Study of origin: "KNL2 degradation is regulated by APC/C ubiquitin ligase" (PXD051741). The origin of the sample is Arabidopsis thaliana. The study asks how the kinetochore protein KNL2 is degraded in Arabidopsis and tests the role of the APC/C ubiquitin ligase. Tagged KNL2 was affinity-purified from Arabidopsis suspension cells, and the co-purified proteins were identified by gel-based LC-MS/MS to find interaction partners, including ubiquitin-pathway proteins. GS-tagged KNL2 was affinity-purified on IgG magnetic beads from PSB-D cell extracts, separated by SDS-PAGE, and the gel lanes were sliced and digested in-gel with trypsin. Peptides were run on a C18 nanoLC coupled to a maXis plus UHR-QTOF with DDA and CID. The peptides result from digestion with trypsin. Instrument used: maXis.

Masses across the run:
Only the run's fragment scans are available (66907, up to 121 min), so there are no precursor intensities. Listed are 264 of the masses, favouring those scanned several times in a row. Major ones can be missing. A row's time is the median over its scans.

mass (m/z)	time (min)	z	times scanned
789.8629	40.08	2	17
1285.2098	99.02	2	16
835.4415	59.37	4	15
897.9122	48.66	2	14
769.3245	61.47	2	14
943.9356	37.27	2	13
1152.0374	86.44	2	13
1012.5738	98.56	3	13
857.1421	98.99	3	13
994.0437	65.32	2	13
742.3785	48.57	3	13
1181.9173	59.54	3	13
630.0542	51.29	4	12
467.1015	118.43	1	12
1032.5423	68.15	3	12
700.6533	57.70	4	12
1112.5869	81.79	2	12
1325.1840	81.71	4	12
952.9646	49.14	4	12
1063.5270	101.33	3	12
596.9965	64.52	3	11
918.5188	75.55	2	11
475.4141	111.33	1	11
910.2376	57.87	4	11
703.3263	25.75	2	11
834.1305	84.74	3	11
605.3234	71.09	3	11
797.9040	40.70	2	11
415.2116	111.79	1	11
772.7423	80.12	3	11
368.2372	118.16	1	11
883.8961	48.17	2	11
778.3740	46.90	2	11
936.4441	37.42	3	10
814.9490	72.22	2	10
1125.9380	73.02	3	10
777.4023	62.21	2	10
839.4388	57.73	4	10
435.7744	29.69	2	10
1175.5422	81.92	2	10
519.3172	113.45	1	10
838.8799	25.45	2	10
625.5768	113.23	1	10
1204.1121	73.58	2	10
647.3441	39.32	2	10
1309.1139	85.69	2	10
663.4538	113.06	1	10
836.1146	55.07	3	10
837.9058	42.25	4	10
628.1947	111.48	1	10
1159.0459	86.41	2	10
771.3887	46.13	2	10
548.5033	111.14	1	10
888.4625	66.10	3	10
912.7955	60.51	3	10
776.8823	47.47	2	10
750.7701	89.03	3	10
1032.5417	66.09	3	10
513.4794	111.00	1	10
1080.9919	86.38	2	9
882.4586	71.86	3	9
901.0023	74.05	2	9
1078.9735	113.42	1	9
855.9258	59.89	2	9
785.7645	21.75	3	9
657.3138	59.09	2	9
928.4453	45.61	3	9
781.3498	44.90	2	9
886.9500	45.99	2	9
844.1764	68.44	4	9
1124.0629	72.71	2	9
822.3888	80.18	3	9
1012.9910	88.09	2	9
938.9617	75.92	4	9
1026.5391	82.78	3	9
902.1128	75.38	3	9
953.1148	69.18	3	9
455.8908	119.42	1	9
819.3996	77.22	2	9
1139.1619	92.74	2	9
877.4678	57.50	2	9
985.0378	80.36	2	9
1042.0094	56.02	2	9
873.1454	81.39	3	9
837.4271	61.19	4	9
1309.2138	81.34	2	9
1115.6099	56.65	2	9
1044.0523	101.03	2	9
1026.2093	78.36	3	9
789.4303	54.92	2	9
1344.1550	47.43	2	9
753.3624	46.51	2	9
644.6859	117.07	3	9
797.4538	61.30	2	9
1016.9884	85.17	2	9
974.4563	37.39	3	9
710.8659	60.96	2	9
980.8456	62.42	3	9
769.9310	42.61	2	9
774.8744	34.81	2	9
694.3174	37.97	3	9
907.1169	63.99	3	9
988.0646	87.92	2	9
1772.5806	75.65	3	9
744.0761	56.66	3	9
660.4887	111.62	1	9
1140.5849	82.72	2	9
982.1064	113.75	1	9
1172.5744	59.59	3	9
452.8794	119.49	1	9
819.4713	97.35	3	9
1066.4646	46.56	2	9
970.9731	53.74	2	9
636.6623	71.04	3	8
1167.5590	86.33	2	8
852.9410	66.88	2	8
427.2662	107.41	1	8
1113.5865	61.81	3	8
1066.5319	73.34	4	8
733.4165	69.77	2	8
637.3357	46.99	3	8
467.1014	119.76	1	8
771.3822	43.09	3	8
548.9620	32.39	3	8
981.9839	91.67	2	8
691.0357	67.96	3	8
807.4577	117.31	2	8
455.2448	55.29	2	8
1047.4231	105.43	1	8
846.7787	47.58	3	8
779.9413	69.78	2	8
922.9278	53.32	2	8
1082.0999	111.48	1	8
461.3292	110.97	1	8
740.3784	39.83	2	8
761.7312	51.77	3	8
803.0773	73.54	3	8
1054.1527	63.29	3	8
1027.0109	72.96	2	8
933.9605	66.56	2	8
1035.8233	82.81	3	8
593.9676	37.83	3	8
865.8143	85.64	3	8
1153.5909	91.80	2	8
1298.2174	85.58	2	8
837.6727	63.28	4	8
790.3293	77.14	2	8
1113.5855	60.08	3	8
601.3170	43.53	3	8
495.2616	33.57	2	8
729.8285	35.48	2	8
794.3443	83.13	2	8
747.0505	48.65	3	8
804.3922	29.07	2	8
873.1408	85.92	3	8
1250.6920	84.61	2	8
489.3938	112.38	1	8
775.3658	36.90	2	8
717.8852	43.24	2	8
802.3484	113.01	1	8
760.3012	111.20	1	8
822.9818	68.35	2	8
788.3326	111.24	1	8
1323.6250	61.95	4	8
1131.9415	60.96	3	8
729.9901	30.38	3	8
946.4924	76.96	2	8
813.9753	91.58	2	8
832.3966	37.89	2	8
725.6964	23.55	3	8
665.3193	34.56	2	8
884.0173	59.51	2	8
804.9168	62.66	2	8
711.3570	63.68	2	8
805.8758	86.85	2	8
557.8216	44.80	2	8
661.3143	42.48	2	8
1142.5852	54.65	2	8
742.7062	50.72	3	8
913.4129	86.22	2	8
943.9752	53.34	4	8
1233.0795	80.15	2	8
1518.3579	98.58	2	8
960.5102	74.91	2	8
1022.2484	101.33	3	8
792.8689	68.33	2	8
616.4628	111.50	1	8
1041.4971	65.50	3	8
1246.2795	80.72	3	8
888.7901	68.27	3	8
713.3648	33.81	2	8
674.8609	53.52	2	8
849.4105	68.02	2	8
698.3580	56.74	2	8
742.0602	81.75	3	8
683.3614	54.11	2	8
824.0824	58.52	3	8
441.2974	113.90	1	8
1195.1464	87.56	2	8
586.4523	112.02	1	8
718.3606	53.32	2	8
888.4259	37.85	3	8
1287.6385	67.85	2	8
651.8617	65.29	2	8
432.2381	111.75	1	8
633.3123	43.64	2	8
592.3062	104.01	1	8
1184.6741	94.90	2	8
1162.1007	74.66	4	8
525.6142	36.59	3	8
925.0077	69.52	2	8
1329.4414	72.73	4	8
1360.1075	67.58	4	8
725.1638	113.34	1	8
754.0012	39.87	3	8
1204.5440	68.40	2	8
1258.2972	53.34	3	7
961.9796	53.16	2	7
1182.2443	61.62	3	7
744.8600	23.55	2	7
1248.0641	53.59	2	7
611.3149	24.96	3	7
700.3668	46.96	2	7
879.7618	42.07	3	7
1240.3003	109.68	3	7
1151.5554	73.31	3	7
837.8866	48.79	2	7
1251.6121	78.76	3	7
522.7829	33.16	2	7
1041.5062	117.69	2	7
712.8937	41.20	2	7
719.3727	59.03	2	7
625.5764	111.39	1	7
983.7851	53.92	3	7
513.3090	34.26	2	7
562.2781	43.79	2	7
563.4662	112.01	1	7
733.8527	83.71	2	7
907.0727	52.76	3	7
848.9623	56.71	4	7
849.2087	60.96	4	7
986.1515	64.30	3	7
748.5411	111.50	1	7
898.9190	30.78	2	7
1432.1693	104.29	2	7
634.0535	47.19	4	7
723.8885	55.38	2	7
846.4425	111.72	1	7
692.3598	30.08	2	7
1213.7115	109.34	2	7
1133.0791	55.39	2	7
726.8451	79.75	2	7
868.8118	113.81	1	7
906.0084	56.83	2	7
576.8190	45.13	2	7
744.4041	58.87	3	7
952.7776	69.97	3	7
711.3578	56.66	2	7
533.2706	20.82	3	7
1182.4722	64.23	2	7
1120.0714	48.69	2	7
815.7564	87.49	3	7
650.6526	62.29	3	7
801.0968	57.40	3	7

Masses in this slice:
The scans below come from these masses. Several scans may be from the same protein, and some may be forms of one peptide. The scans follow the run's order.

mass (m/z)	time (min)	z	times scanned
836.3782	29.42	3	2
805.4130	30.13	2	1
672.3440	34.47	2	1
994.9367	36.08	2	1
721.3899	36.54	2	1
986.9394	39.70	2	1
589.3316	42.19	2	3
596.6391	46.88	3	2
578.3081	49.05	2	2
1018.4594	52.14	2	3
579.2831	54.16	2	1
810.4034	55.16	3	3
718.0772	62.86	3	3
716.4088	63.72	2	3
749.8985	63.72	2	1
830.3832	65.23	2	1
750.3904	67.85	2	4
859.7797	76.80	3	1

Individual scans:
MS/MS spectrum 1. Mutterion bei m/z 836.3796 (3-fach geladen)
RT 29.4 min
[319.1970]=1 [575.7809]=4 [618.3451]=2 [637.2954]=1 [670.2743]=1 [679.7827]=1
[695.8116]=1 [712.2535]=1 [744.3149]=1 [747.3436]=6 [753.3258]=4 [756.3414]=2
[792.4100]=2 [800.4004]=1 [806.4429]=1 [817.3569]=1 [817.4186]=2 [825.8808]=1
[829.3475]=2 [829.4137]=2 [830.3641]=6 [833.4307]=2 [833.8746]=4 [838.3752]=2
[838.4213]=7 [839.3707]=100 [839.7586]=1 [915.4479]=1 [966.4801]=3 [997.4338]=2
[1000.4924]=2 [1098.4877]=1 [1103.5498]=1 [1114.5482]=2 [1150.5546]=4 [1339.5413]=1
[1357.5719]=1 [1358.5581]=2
Leading candidate: AGATHDEFPATN(+0.98)GSPSSSSSPSSSIK - 85%
From: Putative fucosyltransferase-like protein (FUT12, Q9FX97)
Ions assigned: y_6 at 618.3451, y_8 at 792.4100, y_10 at 966.4801, y_12 at 1150.5546, y_12^2+ at 575.7809, b_8 at 829.3475, b_10 at 997.4338, b_11 at 1098.4877, b_14 at 1357.5719, y_16-NH3^2+ at 747.3436, b_14-H2O at 1339.5413, b_14-H2O^2+ at 670.2743, p-H2O^3+ at 830.3641

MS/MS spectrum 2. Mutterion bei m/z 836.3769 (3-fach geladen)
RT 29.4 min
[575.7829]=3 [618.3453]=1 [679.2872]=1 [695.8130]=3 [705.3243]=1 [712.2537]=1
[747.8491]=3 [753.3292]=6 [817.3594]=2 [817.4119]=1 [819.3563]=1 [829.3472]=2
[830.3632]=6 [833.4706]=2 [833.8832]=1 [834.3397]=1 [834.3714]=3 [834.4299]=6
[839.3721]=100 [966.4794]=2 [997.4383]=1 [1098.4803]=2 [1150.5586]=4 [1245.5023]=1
Same precursor as scan 1 and at about the same time. Shared peaks include scan 1's b_8, b_10, b_11, y_6, y_10, y_12 and y_12^2+.
Leading candidate: AGATHDEFPATN(+0.98)GSPSSSSSPSSSIK - 55%
From: Putative fucosyltransferase-like protein (FUT12, Q9FX97), if the peptide is right
Ions assigned: y_6 at 618.3453, y_10 at 966.4794, y_12 at 1150.5586, y_12^2+ at 575.7829, y_15^2+ at 705.3243, b_8 at 829.3472, b_10 at 997.4383, b_11 at 1098.4803, b_14^2+ at 679.2872

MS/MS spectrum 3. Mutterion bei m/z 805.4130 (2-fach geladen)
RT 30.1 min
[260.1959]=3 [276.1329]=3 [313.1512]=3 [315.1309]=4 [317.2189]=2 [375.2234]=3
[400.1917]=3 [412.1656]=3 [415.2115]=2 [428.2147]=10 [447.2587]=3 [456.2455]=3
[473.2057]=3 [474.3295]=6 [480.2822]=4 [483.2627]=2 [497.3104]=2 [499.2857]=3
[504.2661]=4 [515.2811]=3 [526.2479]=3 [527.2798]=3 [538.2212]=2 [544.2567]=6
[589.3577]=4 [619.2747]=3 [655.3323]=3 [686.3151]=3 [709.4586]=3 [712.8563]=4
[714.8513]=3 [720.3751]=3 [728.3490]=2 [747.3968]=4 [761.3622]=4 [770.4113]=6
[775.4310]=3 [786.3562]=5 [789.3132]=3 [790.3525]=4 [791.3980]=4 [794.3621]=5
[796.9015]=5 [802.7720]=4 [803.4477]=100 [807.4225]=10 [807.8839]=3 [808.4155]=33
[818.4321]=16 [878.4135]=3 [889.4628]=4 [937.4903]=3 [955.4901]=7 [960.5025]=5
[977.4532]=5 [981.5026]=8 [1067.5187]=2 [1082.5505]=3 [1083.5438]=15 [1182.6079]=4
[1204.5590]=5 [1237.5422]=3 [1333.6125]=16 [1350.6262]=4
Leading candidate: ANELVQHNDDTILK - 99%
From: Polygalacturonate 4-alpha-galacturonosyltransferase (GAUT1, Q9LE59)
Ions assigned: y_2 at 260.1959, y_4 at 474.3295, y_5 at 589.3577, y_7 at 818.4321, y_8 at 955.4901, y_9 at 1083.5438, y_10 at 1182.6079, b_3 at 315.1309, b_4 at 428.2147, b_5 at 527.2798, b_6 at 655.3323, b_11 at 1237.5422, b_11^2+ at 619.2747, b_12 at 1350.6262, y_8-H2O at 937.4903, b_12-NH3 at 1333.6125, a_5 at 499.2857, p-NH3^2+ at 796.9015, internal NELV at 456.2455

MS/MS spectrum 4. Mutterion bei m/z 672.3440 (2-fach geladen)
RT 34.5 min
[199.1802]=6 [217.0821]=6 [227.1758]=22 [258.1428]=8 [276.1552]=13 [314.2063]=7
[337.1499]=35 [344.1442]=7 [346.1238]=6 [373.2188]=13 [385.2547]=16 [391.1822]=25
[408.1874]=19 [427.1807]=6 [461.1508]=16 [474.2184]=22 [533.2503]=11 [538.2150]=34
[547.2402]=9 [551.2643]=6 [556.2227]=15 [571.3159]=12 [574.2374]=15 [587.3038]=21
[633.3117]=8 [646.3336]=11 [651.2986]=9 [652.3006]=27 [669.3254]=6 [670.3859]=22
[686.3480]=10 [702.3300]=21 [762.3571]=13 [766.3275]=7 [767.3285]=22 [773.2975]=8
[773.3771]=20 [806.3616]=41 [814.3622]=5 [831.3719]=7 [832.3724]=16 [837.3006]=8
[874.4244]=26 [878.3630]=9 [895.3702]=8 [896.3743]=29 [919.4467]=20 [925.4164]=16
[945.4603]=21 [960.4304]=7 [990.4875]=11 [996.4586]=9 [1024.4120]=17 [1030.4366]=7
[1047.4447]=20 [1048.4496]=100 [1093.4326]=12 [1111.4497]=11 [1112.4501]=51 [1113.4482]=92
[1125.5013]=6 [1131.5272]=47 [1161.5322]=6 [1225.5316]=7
Leading candidate: VLGEATSDADLPR - 90%
From: Polygalacturonate 4-alpha-galacturonosyltransferase (GAUT1, Q9LE59)
Ions assigned: y_3 at 385.2547, y_6 at 686.3480, y_8 at 874.4244, y_9 at 945.4603, y_11 at 1131.5272, b_6 at 571.3159, b_8 at 773.3771, y_6-NH3 at 669.3254
Further peaks fit a co-eluting peptide: EPQALC(+57.02)IC(+57.02)PTR, charge 2, m/z 672.82; its peaks: y_3 at 373.2188, y_4 at 533.2503, y_5 at 646.3336, y_6 at 806.3616, y_7 at 919.4467, y_8 at 990.4875

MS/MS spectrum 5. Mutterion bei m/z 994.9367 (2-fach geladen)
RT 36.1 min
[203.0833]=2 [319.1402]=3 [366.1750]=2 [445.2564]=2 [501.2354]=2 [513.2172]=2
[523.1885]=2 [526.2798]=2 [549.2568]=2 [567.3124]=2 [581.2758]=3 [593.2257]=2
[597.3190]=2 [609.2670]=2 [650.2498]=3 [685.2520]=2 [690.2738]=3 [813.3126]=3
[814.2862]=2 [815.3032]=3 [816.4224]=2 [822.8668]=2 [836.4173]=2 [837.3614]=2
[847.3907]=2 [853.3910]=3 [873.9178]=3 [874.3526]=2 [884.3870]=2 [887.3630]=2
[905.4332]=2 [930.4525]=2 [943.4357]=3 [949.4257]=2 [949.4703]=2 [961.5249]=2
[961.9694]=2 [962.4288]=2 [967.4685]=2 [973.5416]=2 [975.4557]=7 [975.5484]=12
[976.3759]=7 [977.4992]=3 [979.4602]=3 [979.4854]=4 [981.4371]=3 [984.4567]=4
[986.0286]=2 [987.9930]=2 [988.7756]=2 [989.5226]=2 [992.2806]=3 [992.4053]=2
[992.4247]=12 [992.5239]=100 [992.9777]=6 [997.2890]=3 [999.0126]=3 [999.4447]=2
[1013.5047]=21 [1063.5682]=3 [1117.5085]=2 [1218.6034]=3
Leading candidate: SM(+15.99)ESAQYYPENDLAQAR - 90%
From: Putative fucosyltransferase-like protein (FUT12, Q9FX97)
Ions assigned: y_4 at 445.2564, y_9 at 1013.5047, b_6 at 650.2498, b_7 at 813.3126, b_8 at 976.3759

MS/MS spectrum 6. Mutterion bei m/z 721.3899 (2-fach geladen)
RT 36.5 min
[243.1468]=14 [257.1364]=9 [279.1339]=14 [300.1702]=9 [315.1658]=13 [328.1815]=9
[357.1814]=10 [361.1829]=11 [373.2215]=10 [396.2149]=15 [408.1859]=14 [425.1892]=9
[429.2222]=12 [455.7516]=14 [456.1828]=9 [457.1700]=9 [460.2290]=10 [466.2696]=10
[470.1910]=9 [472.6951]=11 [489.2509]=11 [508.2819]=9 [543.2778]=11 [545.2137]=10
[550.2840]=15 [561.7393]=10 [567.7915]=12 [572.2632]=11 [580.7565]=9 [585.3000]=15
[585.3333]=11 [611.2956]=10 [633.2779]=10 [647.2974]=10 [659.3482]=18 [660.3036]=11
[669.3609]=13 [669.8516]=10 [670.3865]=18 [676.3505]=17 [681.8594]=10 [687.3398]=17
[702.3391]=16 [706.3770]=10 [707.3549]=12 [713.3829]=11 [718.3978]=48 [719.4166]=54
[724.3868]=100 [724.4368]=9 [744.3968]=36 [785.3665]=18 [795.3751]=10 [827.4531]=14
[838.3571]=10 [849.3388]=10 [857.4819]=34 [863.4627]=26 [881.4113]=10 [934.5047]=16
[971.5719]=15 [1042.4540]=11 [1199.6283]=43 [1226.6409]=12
Leading candidate: NKNDLLQELQAR - 90%
From: Polygalacturonate 4-alpha-galacturonosyltransferase (GAUT1, Q9LE59)
Ions assigned: y_6 at 744.3968, y_7 at 857.4819, y_10 at 1199.6283, b_2 at 243.1468, b_3 at 357.1814, b_5 at 585.3000

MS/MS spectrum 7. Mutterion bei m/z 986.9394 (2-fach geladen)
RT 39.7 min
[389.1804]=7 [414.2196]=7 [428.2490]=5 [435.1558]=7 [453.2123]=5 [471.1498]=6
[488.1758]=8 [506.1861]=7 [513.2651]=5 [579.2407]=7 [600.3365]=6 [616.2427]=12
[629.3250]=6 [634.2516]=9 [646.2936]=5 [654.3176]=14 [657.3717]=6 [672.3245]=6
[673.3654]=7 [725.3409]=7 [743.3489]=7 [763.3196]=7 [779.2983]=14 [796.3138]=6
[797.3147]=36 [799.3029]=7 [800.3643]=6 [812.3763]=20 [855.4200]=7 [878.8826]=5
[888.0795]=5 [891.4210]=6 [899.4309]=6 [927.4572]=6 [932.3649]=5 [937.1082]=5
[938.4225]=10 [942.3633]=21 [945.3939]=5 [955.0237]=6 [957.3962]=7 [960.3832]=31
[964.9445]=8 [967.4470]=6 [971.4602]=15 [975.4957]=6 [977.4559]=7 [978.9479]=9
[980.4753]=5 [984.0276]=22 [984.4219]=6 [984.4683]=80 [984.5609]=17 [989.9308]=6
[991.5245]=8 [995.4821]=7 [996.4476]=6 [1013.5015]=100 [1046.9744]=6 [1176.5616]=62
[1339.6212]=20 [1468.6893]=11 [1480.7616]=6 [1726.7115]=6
Relative to scan 5, this peptide measures about 15.99 Da lighter. Shared peaks include that scan's y_9. Moved by the same mass: scan 5's b_6 to 634.2516, b_7 to 797.3147, b_8 to 960.3832.
Leading candidate: SMESAQYYPENDLAQAR - 90%
From: Putative fucosyltransferase-like protein (FUT12, Q9FX97)
Ions assigned: y_6 at 673.3654, y_9 at 1013.5015, y_10 at 1176.5616, y_11 at 1339.6212, b_4 at 435.1558, b_5 at 506.1861, b_6 at 634.2516, b_7 at 797.3147, b_8 at 960.3832, y_8-NH3 at 899.4309, y_9-H2O at 995.4821, y_12-H2O^2+ at 725.3409, b_5-H2O at 488.1758, b_6-H2O at 616.2427, b_7-H2O at 779.2983, b_8-H2O at 942.3633

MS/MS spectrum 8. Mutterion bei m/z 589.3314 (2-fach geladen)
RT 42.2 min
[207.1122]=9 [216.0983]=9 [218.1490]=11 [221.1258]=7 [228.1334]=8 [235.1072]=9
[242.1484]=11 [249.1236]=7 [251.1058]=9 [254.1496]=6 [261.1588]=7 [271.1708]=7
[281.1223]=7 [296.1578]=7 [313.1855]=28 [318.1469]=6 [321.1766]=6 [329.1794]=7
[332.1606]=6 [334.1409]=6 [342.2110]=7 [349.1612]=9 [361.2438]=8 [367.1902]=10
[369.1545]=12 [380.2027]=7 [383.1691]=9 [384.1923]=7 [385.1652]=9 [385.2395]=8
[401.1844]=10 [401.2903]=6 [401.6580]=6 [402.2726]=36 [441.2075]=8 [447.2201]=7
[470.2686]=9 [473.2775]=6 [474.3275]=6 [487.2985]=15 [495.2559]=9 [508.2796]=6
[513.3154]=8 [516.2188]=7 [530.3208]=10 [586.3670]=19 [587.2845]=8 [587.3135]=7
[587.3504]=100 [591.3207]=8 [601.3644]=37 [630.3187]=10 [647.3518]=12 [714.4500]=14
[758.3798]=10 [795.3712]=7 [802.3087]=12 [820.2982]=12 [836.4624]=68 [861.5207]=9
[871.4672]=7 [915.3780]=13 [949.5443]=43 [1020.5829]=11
Leading candidate: QSTFLAQLAAK - 99%
From: Polygalacturonate 4-alpha-galacturonosyltransferase (GAUT1, Q9LE59)
Ions assigned: y_2 at 218.1490, y_4 at 402.2726, y_5 at 530.3208, y_6 at 601.3644, y_7 at 714.4500, y_8 at 861.5207, b_2 at 216.0983, y_4-NH3 at 385.2395, y_9-NH3^2+ at 473.2775, b_6-H2O at 630.3187, b_7-H2O at 758.3798, b_8-H2O at 871.4672, internal LAQ at 313.1855

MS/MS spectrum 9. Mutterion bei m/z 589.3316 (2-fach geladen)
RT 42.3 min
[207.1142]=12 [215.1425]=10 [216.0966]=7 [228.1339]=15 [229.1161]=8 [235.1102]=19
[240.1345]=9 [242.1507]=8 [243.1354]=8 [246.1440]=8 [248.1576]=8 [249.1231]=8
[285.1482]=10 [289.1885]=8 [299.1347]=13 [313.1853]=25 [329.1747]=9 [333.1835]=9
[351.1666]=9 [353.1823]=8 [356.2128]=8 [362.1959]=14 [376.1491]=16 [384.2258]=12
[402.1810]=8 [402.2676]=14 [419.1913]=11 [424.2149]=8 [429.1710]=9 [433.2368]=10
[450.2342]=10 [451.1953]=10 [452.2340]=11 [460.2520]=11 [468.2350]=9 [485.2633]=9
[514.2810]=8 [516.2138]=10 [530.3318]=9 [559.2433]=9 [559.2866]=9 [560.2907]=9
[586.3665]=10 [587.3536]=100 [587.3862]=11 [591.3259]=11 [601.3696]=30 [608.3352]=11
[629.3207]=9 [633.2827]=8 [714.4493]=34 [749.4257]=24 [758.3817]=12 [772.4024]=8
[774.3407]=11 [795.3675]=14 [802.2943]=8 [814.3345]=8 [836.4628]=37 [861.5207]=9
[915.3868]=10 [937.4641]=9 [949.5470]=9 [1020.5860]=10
The same precursor as scan 8 and at about the same time. Shared peaks include that scan's b_2, y_4, y_5, y_6, y_7 and y_8.
Leading candidate: QSTFLAQLAAK - 99%
From: Polygalacturonate 4-alpha-galacturonosyltransferase (GAUT1, Q9LE59)
Ions assigned: y_3 at 289.1885, y_4 at 402.2676, y_5 at 530.3318, y_6 at 601.3696, y_7 at 714.4493, y_8 at 861.5207, b_2 at 216.0966, b_3-H2O at 299.1347, b_5-H2O at 559.2866, b_7-H2O at 758.3817

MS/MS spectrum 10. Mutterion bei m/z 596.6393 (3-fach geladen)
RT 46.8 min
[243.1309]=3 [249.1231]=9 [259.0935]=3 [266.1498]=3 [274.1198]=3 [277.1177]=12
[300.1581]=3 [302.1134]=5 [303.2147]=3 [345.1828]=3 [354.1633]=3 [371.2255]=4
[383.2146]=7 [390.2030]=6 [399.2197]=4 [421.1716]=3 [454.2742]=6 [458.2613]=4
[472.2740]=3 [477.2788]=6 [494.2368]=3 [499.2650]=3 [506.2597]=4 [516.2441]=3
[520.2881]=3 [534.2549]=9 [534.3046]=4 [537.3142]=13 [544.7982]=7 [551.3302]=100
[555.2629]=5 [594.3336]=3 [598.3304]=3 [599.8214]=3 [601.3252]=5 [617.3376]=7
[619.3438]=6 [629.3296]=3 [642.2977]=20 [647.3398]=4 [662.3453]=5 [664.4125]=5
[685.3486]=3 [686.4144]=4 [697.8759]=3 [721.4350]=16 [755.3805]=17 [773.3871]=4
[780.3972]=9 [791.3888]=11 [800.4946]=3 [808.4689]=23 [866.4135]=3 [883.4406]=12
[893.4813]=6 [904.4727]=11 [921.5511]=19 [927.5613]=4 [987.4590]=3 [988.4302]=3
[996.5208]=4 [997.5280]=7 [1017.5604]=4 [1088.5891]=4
Leading candidate: ELEEAQALLEETEKR - 90%
From: Eukaryotic translation initiation factor 3 subunit A (TIF3A1, Q9LD55)
Ions assigned: y_2 at 303.2147, y_5 at 662.3453, y_6 at 791.3888, y_7 at 904.4727, y_8 at 1017.5604, y_9 at 1088.5891, y_9^2+ at 544.7982, y_13^2+ at 773.3871, b_2 at 243.1309, b_9 at 997.5280, y_10-H2O^2+ at 599.8214, b_3-H2O at 354.1633, b_8-H2O at 866.4135

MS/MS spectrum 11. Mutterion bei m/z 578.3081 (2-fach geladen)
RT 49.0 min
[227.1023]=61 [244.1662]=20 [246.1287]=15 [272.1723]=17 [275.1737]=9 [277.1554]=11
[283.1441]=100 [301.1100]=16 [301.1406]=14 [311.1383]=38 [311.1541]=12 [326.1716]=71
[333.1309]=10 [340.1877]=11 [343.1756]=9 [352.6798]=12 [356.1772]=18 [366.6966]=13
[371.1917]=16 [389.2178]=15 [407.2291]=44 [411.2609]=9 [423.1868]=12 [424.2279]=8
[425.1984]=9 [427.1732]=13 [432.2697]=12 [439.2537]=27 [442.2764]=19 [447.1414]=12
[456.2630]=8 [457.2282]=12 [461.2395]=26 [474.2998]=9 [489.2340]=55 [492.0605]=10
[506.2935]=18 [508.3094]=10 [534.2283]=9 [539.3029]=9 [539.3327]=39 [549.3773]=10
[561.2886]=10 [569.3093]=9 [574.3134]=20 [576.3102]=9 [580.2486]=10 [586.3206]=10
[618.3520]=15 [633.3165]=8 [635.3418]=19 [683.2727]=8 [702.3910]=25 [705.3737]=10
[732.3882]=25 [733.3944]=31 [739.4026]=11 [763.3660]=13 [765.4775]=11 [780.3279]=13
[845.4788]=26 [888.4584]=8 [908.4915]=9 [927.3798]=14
Leading candidate: FYLPEVYPK - 99%
From: Polygalacturonate 4-alpha-galacturonosyltransferase (GAUT1, Q9LE59) (or a close relative)
Ions assigned: y_2 at 244.1662, y_3 at 407.2291, y_4 at 506.2935, y_5 at 635.3418, y_6 at 732.3882, y_6^2+ at 366.6966, y_7 at 845.4788, b_2 at 311.1383, b_3 at 424.2279, y_3-H2O at 389.2178, a_2 at 283.1441, p-H2O^2+ at 569.3093, internal PEV at 326.1716, internal LPE at 340.1877, internal LPEV at 439.2537, internal PEVY at 489.2340

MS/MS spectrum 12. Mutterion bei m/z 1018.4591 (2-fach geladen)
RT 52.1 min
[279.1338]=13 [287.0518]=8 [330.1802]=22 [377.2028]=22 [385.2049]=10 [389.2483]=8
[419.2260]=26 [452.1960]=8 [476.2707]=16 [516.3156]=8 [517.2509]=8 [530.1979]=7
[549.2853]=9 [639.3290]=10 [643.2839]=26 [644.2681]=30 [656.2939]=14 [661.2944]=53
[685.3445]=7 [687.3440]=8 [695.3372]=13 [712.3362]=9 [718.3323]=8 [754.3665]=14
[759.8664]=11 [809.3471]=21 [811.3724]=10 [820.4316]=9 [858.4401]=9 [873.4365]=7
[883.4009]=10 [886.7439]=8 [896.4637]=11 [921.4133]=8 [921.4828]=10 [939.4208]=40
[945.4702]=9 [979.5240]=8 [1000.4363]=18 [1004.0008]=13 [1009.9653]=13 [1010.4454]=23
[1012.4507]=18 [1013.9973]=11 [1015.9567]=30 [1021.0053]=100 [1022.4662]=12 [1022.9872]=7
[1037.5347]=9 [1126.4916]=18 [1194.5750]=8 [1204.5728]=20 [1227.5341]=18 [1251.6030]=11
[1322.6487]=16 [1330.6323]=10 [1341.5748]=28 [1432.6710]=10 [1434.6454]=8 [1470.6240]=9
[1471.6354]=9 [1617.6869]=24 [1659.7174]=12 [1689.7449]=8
Leading candidate: FSLAFENTNEEDYVTEK - 99%
From: Putative fucosyltransferase-like protein (FUT12, Q9FX97) (or a close relative)
Ions assigned: y_3 at 377.2028, y_4 at 476.2707, y_5 at 639.3290, y_6 at 754.3665, y_7 at 883.4009, y_8 at 1012.4507, y_9 at 1126.4916, y_10 at 1227.5341, y_11 at 1341.5748, y_12 at 1470.6240, y_13 at 1617.6869, y_13^2+ at 809.3471, b_4 at 419.2260, b_6 at 695.3372, b_14 at 1659.7174, b_3-H2O at 330.1802, y_12 isotope at 1471.6354

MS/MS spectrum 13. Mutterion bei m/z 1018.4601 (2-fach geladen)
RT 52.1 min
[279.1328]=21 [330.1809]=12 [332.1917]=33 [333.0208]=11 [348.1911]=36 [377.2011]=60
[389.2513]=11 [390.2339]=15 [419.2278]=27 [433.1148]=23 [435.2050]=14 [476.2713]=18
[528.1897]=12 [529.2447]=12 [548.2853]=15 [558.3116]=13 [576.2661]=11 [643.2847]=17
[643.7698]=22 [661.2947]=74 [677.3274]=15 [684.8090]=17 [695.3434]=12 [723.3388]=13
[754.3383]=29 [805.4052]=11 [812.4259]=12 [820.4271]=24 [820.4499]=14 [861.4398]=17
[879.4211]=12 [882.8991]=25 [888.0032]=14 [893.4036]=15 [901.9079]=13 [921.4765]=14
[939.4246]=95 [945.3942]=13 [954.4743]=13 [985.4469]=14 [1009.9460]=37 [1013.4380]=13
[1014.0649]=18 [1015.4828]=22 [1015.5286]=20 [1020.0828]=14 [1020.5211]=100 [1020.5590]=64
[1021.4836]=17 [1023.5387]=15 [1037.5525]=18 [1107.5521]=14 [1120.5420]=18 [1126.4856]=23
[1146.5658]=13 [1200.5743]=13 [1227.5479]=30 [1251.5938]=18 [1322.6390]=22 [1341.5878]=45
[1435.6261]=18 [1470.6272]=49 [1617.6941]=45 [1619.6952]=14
The same precursor as scan 12 and at about the same time. Recurring here: that scan's b_6, y_3, y_4, y_9, y_10, y_11, y_12 and y_13.
Leading candidate: FSLAFENTNEEDYVTEK - 99%
From: Putative fucosyltransferase-like protein (FUT12, Q9FX97) (or a close relative)
Ions assigned: y_3 at 377.2011, y_4 at 476.2713, y_9 at 1126.4856, y_10 at 1227.5479, y_11 at 1341.5878, y_12 at 1470.6272, y_13 at 1617.6941, b_3 at 348.1911, b_4 at 419.2278, b_6 at 695.3434, b_3-H2O at 330.1809, b_5-H2O at 548.2853, b_6-H2O at 677.3274, b_8-NH3 at 893.4036, p-NH3^2+ at 1009.9460

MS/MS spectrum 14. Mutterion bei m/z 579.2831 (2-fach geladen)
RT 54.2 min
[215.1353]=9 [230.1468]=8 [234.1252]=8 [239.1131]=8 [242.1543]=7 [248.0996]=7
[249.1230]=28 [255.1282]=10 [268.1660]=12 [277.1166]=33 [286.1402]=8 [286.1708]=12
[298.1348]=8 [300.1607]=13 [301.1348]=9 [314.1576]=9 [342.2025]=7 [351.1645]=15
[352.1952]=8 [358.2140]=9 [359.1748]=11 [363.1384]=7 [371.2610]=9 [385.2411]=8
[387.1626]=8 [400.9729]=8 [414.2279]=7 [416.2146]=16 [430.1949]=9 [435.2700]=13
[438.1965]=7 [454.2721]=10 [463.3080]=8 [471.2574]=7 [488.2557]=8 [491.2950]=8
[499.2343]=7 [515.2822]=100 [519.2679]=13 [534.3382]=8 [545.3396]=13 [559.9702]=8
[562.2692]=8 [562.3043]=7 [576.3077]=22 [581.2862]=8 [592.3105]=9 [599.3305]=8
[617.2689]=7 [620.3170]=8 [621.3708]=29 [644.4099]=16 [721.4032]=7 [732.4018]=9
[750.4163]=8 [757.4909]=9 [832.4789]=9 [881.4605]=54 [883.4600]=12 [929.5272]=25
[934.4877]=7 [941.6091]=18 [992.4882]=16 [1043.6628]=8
Leading candidate: FEMESVFLR - 80%
From: Putative fucosyltransferase-like protein (FUT12, Q9FX97), if the peptide is right
Ions assigned: y_3 at 435.2700, y_4 at 534.3382, y_5 at 621.3708, y_6 at 750.4163, y_7 at 881.4605, b_2 at 277.1166, y_6-H2O at 732.4018, y_8-H2O at 992.4882, a_2 at 249.1230

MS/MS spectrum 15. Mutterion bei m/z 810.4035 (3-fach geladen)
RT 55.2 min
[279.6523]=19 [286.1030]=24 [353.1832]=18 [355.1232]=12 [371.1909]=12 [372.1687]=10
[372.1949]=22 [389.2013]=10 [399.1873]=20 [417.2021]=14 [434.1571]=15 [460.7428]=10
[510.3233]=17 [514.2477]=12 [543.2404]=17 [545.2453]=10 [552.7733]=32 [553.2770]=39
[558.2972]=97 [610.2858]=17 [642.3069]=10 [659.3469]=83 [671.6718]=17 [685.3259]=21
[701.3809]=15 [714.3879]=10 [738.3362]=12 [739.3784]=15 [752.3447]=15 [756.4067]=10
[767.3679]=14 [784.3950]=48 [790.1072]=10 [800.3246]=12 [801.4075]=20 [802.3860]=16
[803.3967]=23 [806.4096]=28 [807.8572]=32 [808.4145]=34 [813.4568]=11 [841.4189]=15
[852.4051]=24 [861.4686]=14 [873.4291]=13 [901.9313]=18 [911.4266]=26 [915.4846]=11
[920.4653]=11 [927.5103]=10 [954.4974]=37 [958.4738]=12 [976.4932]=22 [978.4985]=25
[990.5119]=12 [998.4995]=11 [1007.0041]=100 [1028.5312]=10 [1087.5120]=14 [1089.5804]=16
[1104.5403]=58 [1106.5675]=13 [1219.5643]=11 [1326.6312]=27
Leading candidate: ESSIPLVTVFDSDPNNHPYVAK - 90%
From: Protein disulfide isomerase-like 1-2 (PDIL1-2, Q9SRG3)
Ions assigned: y_6 at 714.3879, y_13^2+ at 752.3447, y_15^2+ at 852.4051, y_16^2+ at 901.9313, y_17^2+ at 958.4738, y_18^2+ at 1007.0041, b_4 at 417.2021, b_5 at 514.2477, y_18-NH3^2+ at 998.4995, b_3-H2O at 286.1030, b_4-H2O at 399.1873, a_4 at 389.2013
Further peaks fit a co-eluting peptide: WAGEQLVGIEQDPSNFTPANTR, charge 3, m/z 810.73; its peaks: y_5 at 558.2972, y_6 at 659.3469, b_6 at 685.3259, b_7 at 784.3950, y_7 at 806.4096, b_8 at 841.4189, b_9 at 954.4974, y_10 at 1104.5403, y_11 at 1219.5643, b_12 at 1326.6312

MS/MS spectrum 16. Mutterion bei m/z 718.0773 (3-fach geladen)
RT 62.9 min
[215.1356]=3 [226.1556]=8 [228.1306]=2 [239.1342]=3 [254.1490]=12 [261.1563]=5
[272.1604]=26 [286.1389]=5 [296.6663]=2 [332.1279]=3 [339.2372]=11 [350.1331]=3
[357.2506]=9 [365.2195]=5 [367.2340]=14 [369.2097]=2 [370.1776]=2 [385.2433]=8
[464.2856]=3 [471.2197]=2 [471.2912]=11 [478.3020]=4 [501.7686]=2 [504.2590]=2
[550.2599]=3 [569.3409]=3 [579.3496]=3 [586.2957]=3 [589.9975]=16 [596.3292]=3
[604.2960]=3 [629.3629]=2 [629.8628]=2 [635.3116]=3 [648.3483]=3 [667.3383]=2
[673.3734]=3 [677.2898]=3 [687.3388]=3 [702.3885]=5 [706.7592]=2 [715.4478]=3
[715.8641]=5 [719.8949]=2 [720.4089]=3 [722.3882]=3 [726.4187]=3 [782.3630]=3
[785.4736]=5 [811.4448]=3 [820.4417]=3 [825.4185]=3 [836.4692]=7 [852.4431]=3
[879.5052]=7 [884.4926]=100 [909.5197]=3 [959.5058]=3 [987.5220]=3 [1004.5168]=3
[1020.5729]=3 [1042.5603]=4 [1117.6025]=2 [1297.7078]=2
Leading candidate: LGTLPPGLITFYGLTHPLNK - 90%
From: Polygalacturonate 4-alpha-galacturonosyltransferase (GAUT1, Q9LE59)
Ions assigned: y_2 at 261.1563, y_4 at 471.2912, y_8 at 879.5052, y_9 at 1042.5603, y_12^2+ at 702.3885, y_16^2+ at 884.4926, b_3 at 272.1604, b_4 at 385.2433, b_6 at 579.3496, b_3-H2O at 254.1490, b_4-H2O at 367.2340, b_5-H2O at 464.2856, a_4 at 357.2506, internal LPPG at 365.2195, internal PPGLI at 478.3020, internal PGLITF at 629.3629

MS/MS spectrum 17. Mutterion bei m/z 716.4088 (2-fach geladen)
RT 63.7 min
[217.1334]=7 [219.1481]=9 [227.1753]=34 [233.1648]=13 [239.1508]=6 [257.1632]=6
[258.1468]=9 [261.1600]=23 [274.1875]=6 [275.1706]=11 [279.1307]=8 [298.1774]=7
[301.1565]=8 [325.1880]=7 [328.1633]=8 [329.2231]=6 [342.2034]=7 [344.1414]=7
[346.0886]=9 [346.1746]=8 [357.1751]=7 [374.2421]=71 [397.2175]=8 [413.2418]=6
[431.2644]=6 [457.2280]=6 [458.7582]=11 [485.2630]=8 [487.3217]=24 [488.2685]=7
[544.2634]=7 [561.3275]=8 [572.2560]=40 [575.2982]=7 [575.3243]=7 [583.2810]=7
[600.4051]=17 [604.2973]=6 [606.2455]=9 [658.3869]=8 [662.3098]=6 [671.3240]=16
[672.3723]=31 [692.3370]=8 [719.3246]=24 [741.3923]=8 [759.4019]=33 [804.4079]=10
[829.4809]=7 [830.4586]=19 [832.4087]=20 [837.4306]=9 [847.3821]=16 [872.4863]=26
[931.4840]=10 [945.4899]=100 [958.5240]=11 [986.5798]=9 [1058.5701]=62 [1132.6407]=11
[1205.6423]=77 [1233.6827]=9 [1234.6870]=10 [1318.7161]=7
Leading candidate: ILFLDDDIIVQK - 99%
From: Polygalacturonate 4-alpha-galacturonosyltransferase (GAUT1, Q9LE59)
Ions assigned: y_2 at 275.1706, y_5 at 600.4051, y_7 at 830.4586, y_10 at 1205.6423, y_11 at 1318.7161, b_2 at 227.1753, b_3 at 374.2421, b_4 at 487.3217, b_7 at 832.4087, b_8 at 945.4899, b_9 at 1058.5701, y_2-NH3 at 258.1468, a_7 at 804.4079, internal LF-CO at 233.1648, internal LF at 261.1600, internal DII at 342.2034, internal LDD at 344.1414, internal DDD at 346.0886, internal DDII at 457.2280

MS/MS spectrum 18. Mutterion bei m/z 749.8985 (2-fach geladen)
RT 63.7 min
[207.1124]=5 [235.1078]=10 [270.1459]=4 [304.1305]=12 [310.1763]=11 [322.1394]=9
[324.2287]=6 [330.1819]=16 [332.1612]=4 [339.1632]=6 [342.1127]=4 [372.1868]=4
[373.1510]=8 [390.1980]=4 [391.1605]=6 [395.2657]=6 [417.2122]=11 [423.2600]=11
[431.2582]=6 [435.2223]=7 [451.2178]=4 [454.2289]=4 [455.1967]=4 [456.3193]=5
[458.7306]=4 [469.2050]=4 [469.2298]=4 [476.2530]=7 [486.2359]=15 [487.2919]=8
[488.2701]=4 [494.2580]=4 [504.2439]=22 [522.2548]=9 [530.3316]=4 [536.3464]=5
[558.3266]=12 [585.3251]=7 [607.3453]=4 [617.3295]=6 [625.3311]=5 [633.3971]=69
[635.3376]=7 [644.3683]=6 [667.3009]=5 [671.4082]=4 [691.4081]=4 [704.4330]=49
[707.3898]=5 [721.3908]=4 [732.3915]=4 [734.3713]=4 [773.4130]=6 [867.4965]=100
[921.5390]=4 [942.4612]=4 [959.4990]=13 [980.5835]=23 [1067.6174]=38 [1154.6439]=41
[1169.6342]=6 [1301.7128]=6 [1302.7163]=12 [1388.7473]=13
Leading candidate: DLTPLWEVNLNGK - 90%
From: Polygalacturonate 4-alpha-galacturonosyltransferase (GAUT1, Q9LE59)
Ions assigned: y_4 at 431.2582, y_6 at 644.3683, y_7 at 773.4130, y_8 at 959.4990, y_10 at 1169.6342, y_10^2+ at 585.3251, y_8-NH3 at 942.4612

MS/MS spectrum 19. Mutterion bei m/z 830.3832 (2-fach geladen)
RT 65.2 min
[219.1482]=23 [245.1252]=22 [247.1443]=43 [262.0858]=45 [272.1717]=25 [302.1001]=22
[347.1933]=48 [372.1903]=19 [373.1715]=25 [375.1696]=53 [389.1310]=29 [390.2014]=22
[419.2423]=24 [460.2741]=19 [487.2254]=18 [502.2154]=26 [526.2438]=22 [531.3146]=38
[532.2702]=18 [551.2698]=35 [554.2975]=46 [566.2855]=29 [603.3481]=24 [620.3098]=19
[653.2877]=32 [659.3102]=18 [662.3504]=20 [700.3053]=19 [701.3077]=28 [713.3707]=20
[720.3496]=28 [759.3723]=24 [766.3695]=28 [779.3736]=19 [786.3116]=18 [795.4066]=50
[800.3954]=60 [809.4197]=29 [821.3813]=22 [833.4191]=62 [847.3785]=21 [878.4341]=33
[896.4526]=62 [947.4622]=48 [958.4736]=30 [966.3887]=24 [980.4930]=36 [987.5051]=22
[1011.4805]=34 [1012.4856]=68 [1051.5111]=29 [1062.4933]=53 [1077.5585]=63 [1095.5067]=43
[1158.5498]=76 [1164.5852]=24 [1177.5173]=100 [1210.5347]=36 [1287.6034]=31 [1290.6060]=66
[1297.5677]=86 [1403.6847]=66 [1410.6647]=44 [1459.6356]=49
Leading candidate: LSGDEFDSFMALAEK - 99%
From: Protein disulfide isomerase-like 1-2 (PDIL1-2, Q9SRG3)
Ions assigned: y_3 at 347.1933, y_4 at 460.2741, y_5 at 531.3146, y_6 at 662.3504, y_7 at 809.4197, y_8 at 896.4526, y_9 at 1011.4805, y_10 at 1158.5498, y_11 at 1287.6034, y_13 at 1459.6356, b_4 at 373.1715, b_5 at 502.2154, y_8-H2O at 878.4341, p-H2O^2+ at 821.3813, internal GDE at 302.1001, internal SGDE at 389.1310
Further peaks fit a co-eluting peptide: VFISDDFDGELFPR, charge 2, m/z 828.90; its peaks: b_2 at 247.1443, y_2 at 272.1717, y_3 at 419.2423, y_7 at 833.4191, y_9 at 1095.5067, y_10 at 1210.5347, y_11 at 1297.5677

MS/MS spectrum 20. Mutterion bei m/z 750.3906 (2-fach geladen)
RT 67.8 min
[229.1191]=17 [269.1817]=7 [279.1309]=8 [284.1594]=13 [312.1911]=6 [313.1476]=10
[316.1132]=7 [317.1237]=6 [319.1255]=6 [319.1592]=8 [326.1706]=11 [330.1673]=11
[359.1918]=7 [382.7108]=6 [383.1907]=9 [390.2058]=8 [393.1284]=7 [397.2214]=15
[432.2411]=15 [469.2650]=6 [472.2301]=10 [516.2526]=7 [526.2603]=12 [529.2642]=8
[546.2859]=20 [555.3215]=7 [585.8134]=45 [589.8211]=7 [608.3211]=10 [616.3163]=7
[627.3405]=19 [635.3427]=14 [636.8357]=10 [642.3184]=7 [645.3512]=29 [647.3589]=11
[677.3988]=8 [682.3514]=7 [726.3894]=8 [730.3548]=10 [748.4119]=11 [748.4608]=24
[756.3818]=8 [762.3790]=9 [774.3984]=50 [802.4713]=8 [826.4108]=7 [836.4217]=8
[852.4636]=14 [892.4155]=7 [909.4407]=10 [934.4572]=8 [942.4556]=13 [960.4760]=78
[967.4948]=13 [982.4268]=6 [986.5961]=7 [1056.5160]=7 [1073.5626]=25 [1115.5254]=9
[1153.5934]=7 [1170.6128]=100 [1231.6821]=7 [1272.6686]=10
Against scan 18, the neutral mass is about 0.98 Da heavier. Moved by the same mass: that scan's y_4 to 432.2411, y_6 to 645.3512, y_7 to 774.3984, y_8 to 960.4760, y_10 to 1170.6128.
Leading candidate: DLTPLWEVNLN(+0.98)GK - 95%
From: Polygalacturonate 4-alpha-galacturonosyltransferase (GAUT1, Q9LE59)
Ions assigned: y_3 at 319.1592, y_4 at 432.2411, y_5 at 546.2859, y_6 at 645.3512, y_7 at 774.3984, y_8 at 960.4760, y_9 at 1073.5626, y_10 at 1170.6128, y_10^2+ at 585.8134, b_2 at 229.1191, b_3 at 330.1673, b_6 at 726.3894, y_5-NH3 at 529.2642, y_7-H2O at 756.3818, y_8-H2O at 942.4556, y_8-NH3^2+ at 472.2301, y_9-NH3 at 1056.5160, y_10-NH3 at 1153.5934, y_11-H2O^2+ at 627.3405, internal LTP at 312.1911, internal PLW at 397.2214

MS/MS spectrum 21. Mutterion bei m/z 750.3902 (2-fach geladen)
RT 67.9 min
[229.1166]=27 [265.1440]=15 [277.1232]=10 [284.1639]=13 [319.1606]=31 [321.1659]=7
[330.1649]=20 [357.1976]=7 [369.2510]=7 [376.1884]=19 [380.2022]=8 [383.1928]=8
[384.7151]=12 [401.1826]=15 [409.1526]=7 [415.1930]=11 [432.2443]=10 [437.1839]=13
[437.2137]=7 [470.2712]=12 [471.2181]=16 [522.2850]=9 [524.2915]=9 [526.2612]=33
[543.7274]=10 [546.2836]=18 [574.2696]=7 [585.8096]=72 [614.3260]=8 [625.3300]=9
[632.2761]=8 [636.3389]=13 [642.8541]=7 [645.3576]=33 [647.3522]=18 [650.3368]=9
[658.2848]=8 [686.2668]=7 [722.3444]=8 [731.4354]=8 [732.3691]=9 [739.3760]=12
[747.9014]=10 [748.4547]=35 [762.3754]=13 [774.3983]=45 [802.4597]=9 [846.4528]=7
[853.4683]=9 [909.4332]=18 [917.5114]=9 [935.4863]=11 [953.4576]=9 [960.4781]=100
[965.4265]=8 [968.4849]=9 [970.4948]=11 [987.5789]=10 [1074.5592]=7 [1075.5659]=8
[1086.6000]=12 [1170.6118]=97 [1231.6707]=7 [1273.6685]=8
Same precursor as scan 20 and at about the same time. The peaks in common include scan 20's y_3, y_4, y_5, y_6, y_7, y_8, y_10 and y_10^2+.
Leading candidate: DLTPLWEVNLN(+0.98)GK - 95%
From: Polygalacturonate 4-alpha-galacturonosyltransferase (GAUT1, Q9LE59)
Ions assigned: y_3 at 319.1606, y_4 at 432.2443, y_5 at 546.2836, y_6 at 645.3576, y_7 at 774.3983, y_8 at 960.4781, y_10 at 1170.6118, y_10^2+ at 585.8096, y_11^2+ at 636.3389, b_2 at 229.1166, b_3 at 330.1649, internal PLWE at 526.2612, internal PLWEV at 625.3300, internal PLWEVN at 739.3760

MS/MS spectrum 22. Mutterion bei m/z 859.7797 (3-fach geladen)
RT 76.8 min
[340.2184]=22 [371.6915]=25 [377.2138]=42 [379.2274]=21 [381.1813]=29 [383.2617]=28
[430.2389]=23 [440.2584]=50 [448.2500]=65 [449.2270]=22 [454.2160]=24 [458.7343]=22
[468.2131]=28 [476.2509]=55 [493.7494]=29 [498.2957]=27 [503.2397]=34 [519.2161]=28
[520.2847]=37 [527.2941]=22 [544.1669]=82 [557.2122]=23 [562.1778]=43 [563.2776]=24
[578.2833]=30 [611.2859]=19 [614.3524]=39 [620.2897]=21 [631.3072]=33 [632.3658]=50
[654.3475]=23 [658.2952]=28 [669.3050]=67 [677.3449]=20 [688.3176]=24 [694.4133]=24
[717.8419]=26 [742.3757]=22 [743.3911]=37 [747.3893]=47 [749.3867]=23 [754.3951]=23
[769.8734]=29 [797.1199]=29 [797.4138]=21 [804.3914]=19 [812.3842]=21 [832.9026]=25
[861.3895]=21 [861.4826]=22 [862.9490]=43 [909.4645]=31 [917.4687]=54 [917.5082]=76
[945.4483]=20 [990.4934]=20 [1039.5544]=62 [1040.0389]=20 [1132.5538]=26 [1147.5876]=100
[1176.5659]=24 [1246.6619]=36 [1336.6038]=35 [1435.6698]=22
Leading candidate: VALVDTLTDFFTQSPSLSQSPPAR - 90%
From: Putative fucosyltransferase-like protein (FUT12, Q9FX97)
Ions assigned: y_4 at 440.2584, y_5 at 527.2941, y_7 at 742.3757, y_7^2+ at 371.6915, y_10 at 1039.5544, y_10^2+ at 520.2847, y_21^2+ at 1147.5876, b_4 at 383.2617, b_5 at 498.2957, b_7-H2O at 694.4133

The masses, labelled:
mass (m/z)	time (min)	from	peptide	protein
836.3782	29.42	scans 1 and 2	AGATHDEFPATN(+0.98)GSPSSSSSPSSSIK	FUT12
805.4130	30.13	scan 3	ANELVQHNDDTILK	GAUT1
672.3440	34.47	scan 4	VLGEATSDADLPR	GAUT1
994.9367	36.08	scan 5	SM(+15.99)ESAQYYPENDLAQAR	FUT12
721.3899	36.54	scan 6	NKNDLLQELQAR	GAUT1
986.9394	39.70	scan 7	SMESAQYYPENDLAQAR	FUT12
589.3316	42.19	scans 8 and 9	QSTFLAQLAAK	GAUT1
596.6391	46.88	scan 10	ELEEAQALLEETEKR	TIF3A1
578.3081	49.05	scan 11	FYLPEVYPK	GAUT1 (or a close relative)
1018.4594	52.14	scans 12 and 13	FSLAFENTNEEDYVTEK	FUT12 (or a close relative)
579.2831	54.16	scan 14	FEMESVFLR (uncertain)	FUT12, if the peptide is right
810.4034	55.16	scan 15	ESSIPLVTVFDSDPNNHPYVAK	PDIL1-2
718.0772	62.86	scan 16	LGTLPPGLITFYGLTHPLNK	GAUT1
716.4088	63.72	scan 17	ILFLDDDIIVQK	GAUT1
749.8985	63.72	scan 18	DLTPLWEVNLNGK	GAUT1
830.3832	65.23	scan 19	LSGDEFDSFMALAEK	PDIL1-2
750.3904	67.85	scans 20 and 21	DLTPLWEVNLN(+0.98)GK	GAUT1
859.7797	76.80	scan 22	VALVDTLTDFFTQSPSLSQSPPAR	FUT12

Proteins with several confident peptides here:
- Scans 1, 5, 7, 12, 13 and 22: 4 peptides of Putative fucosyltransferase-like protein (FUT12, Q9FX97). These scans cover residues 12-37, 65-88, 167-183 and 276-292 of its 513 residues. 1 of the peptides could also come from a close relative. Scans 2 and 14 may belong here too.
- Scans 3, 4, 6, 8, 9, 11, 16, 17, 18, 20 and 21: 8 peptides of Polygalacturonate 4-alpha-galacturonosyltransferase (GAUT1, Q9LE59). These scans cover residues 169-182, 239-250, 257-269, 316-326, 482-490, 494-518 and 591-610 of its 673 residues. 1 of the peptides could also come from a close relative.
- Scans 15 and 19: 2 peptides of Protein disulfide isomerase-like 1-2 (PDIL1-2, Q9SRG3). These scans cover residues 170-184 and 238-259 of its 508 residues.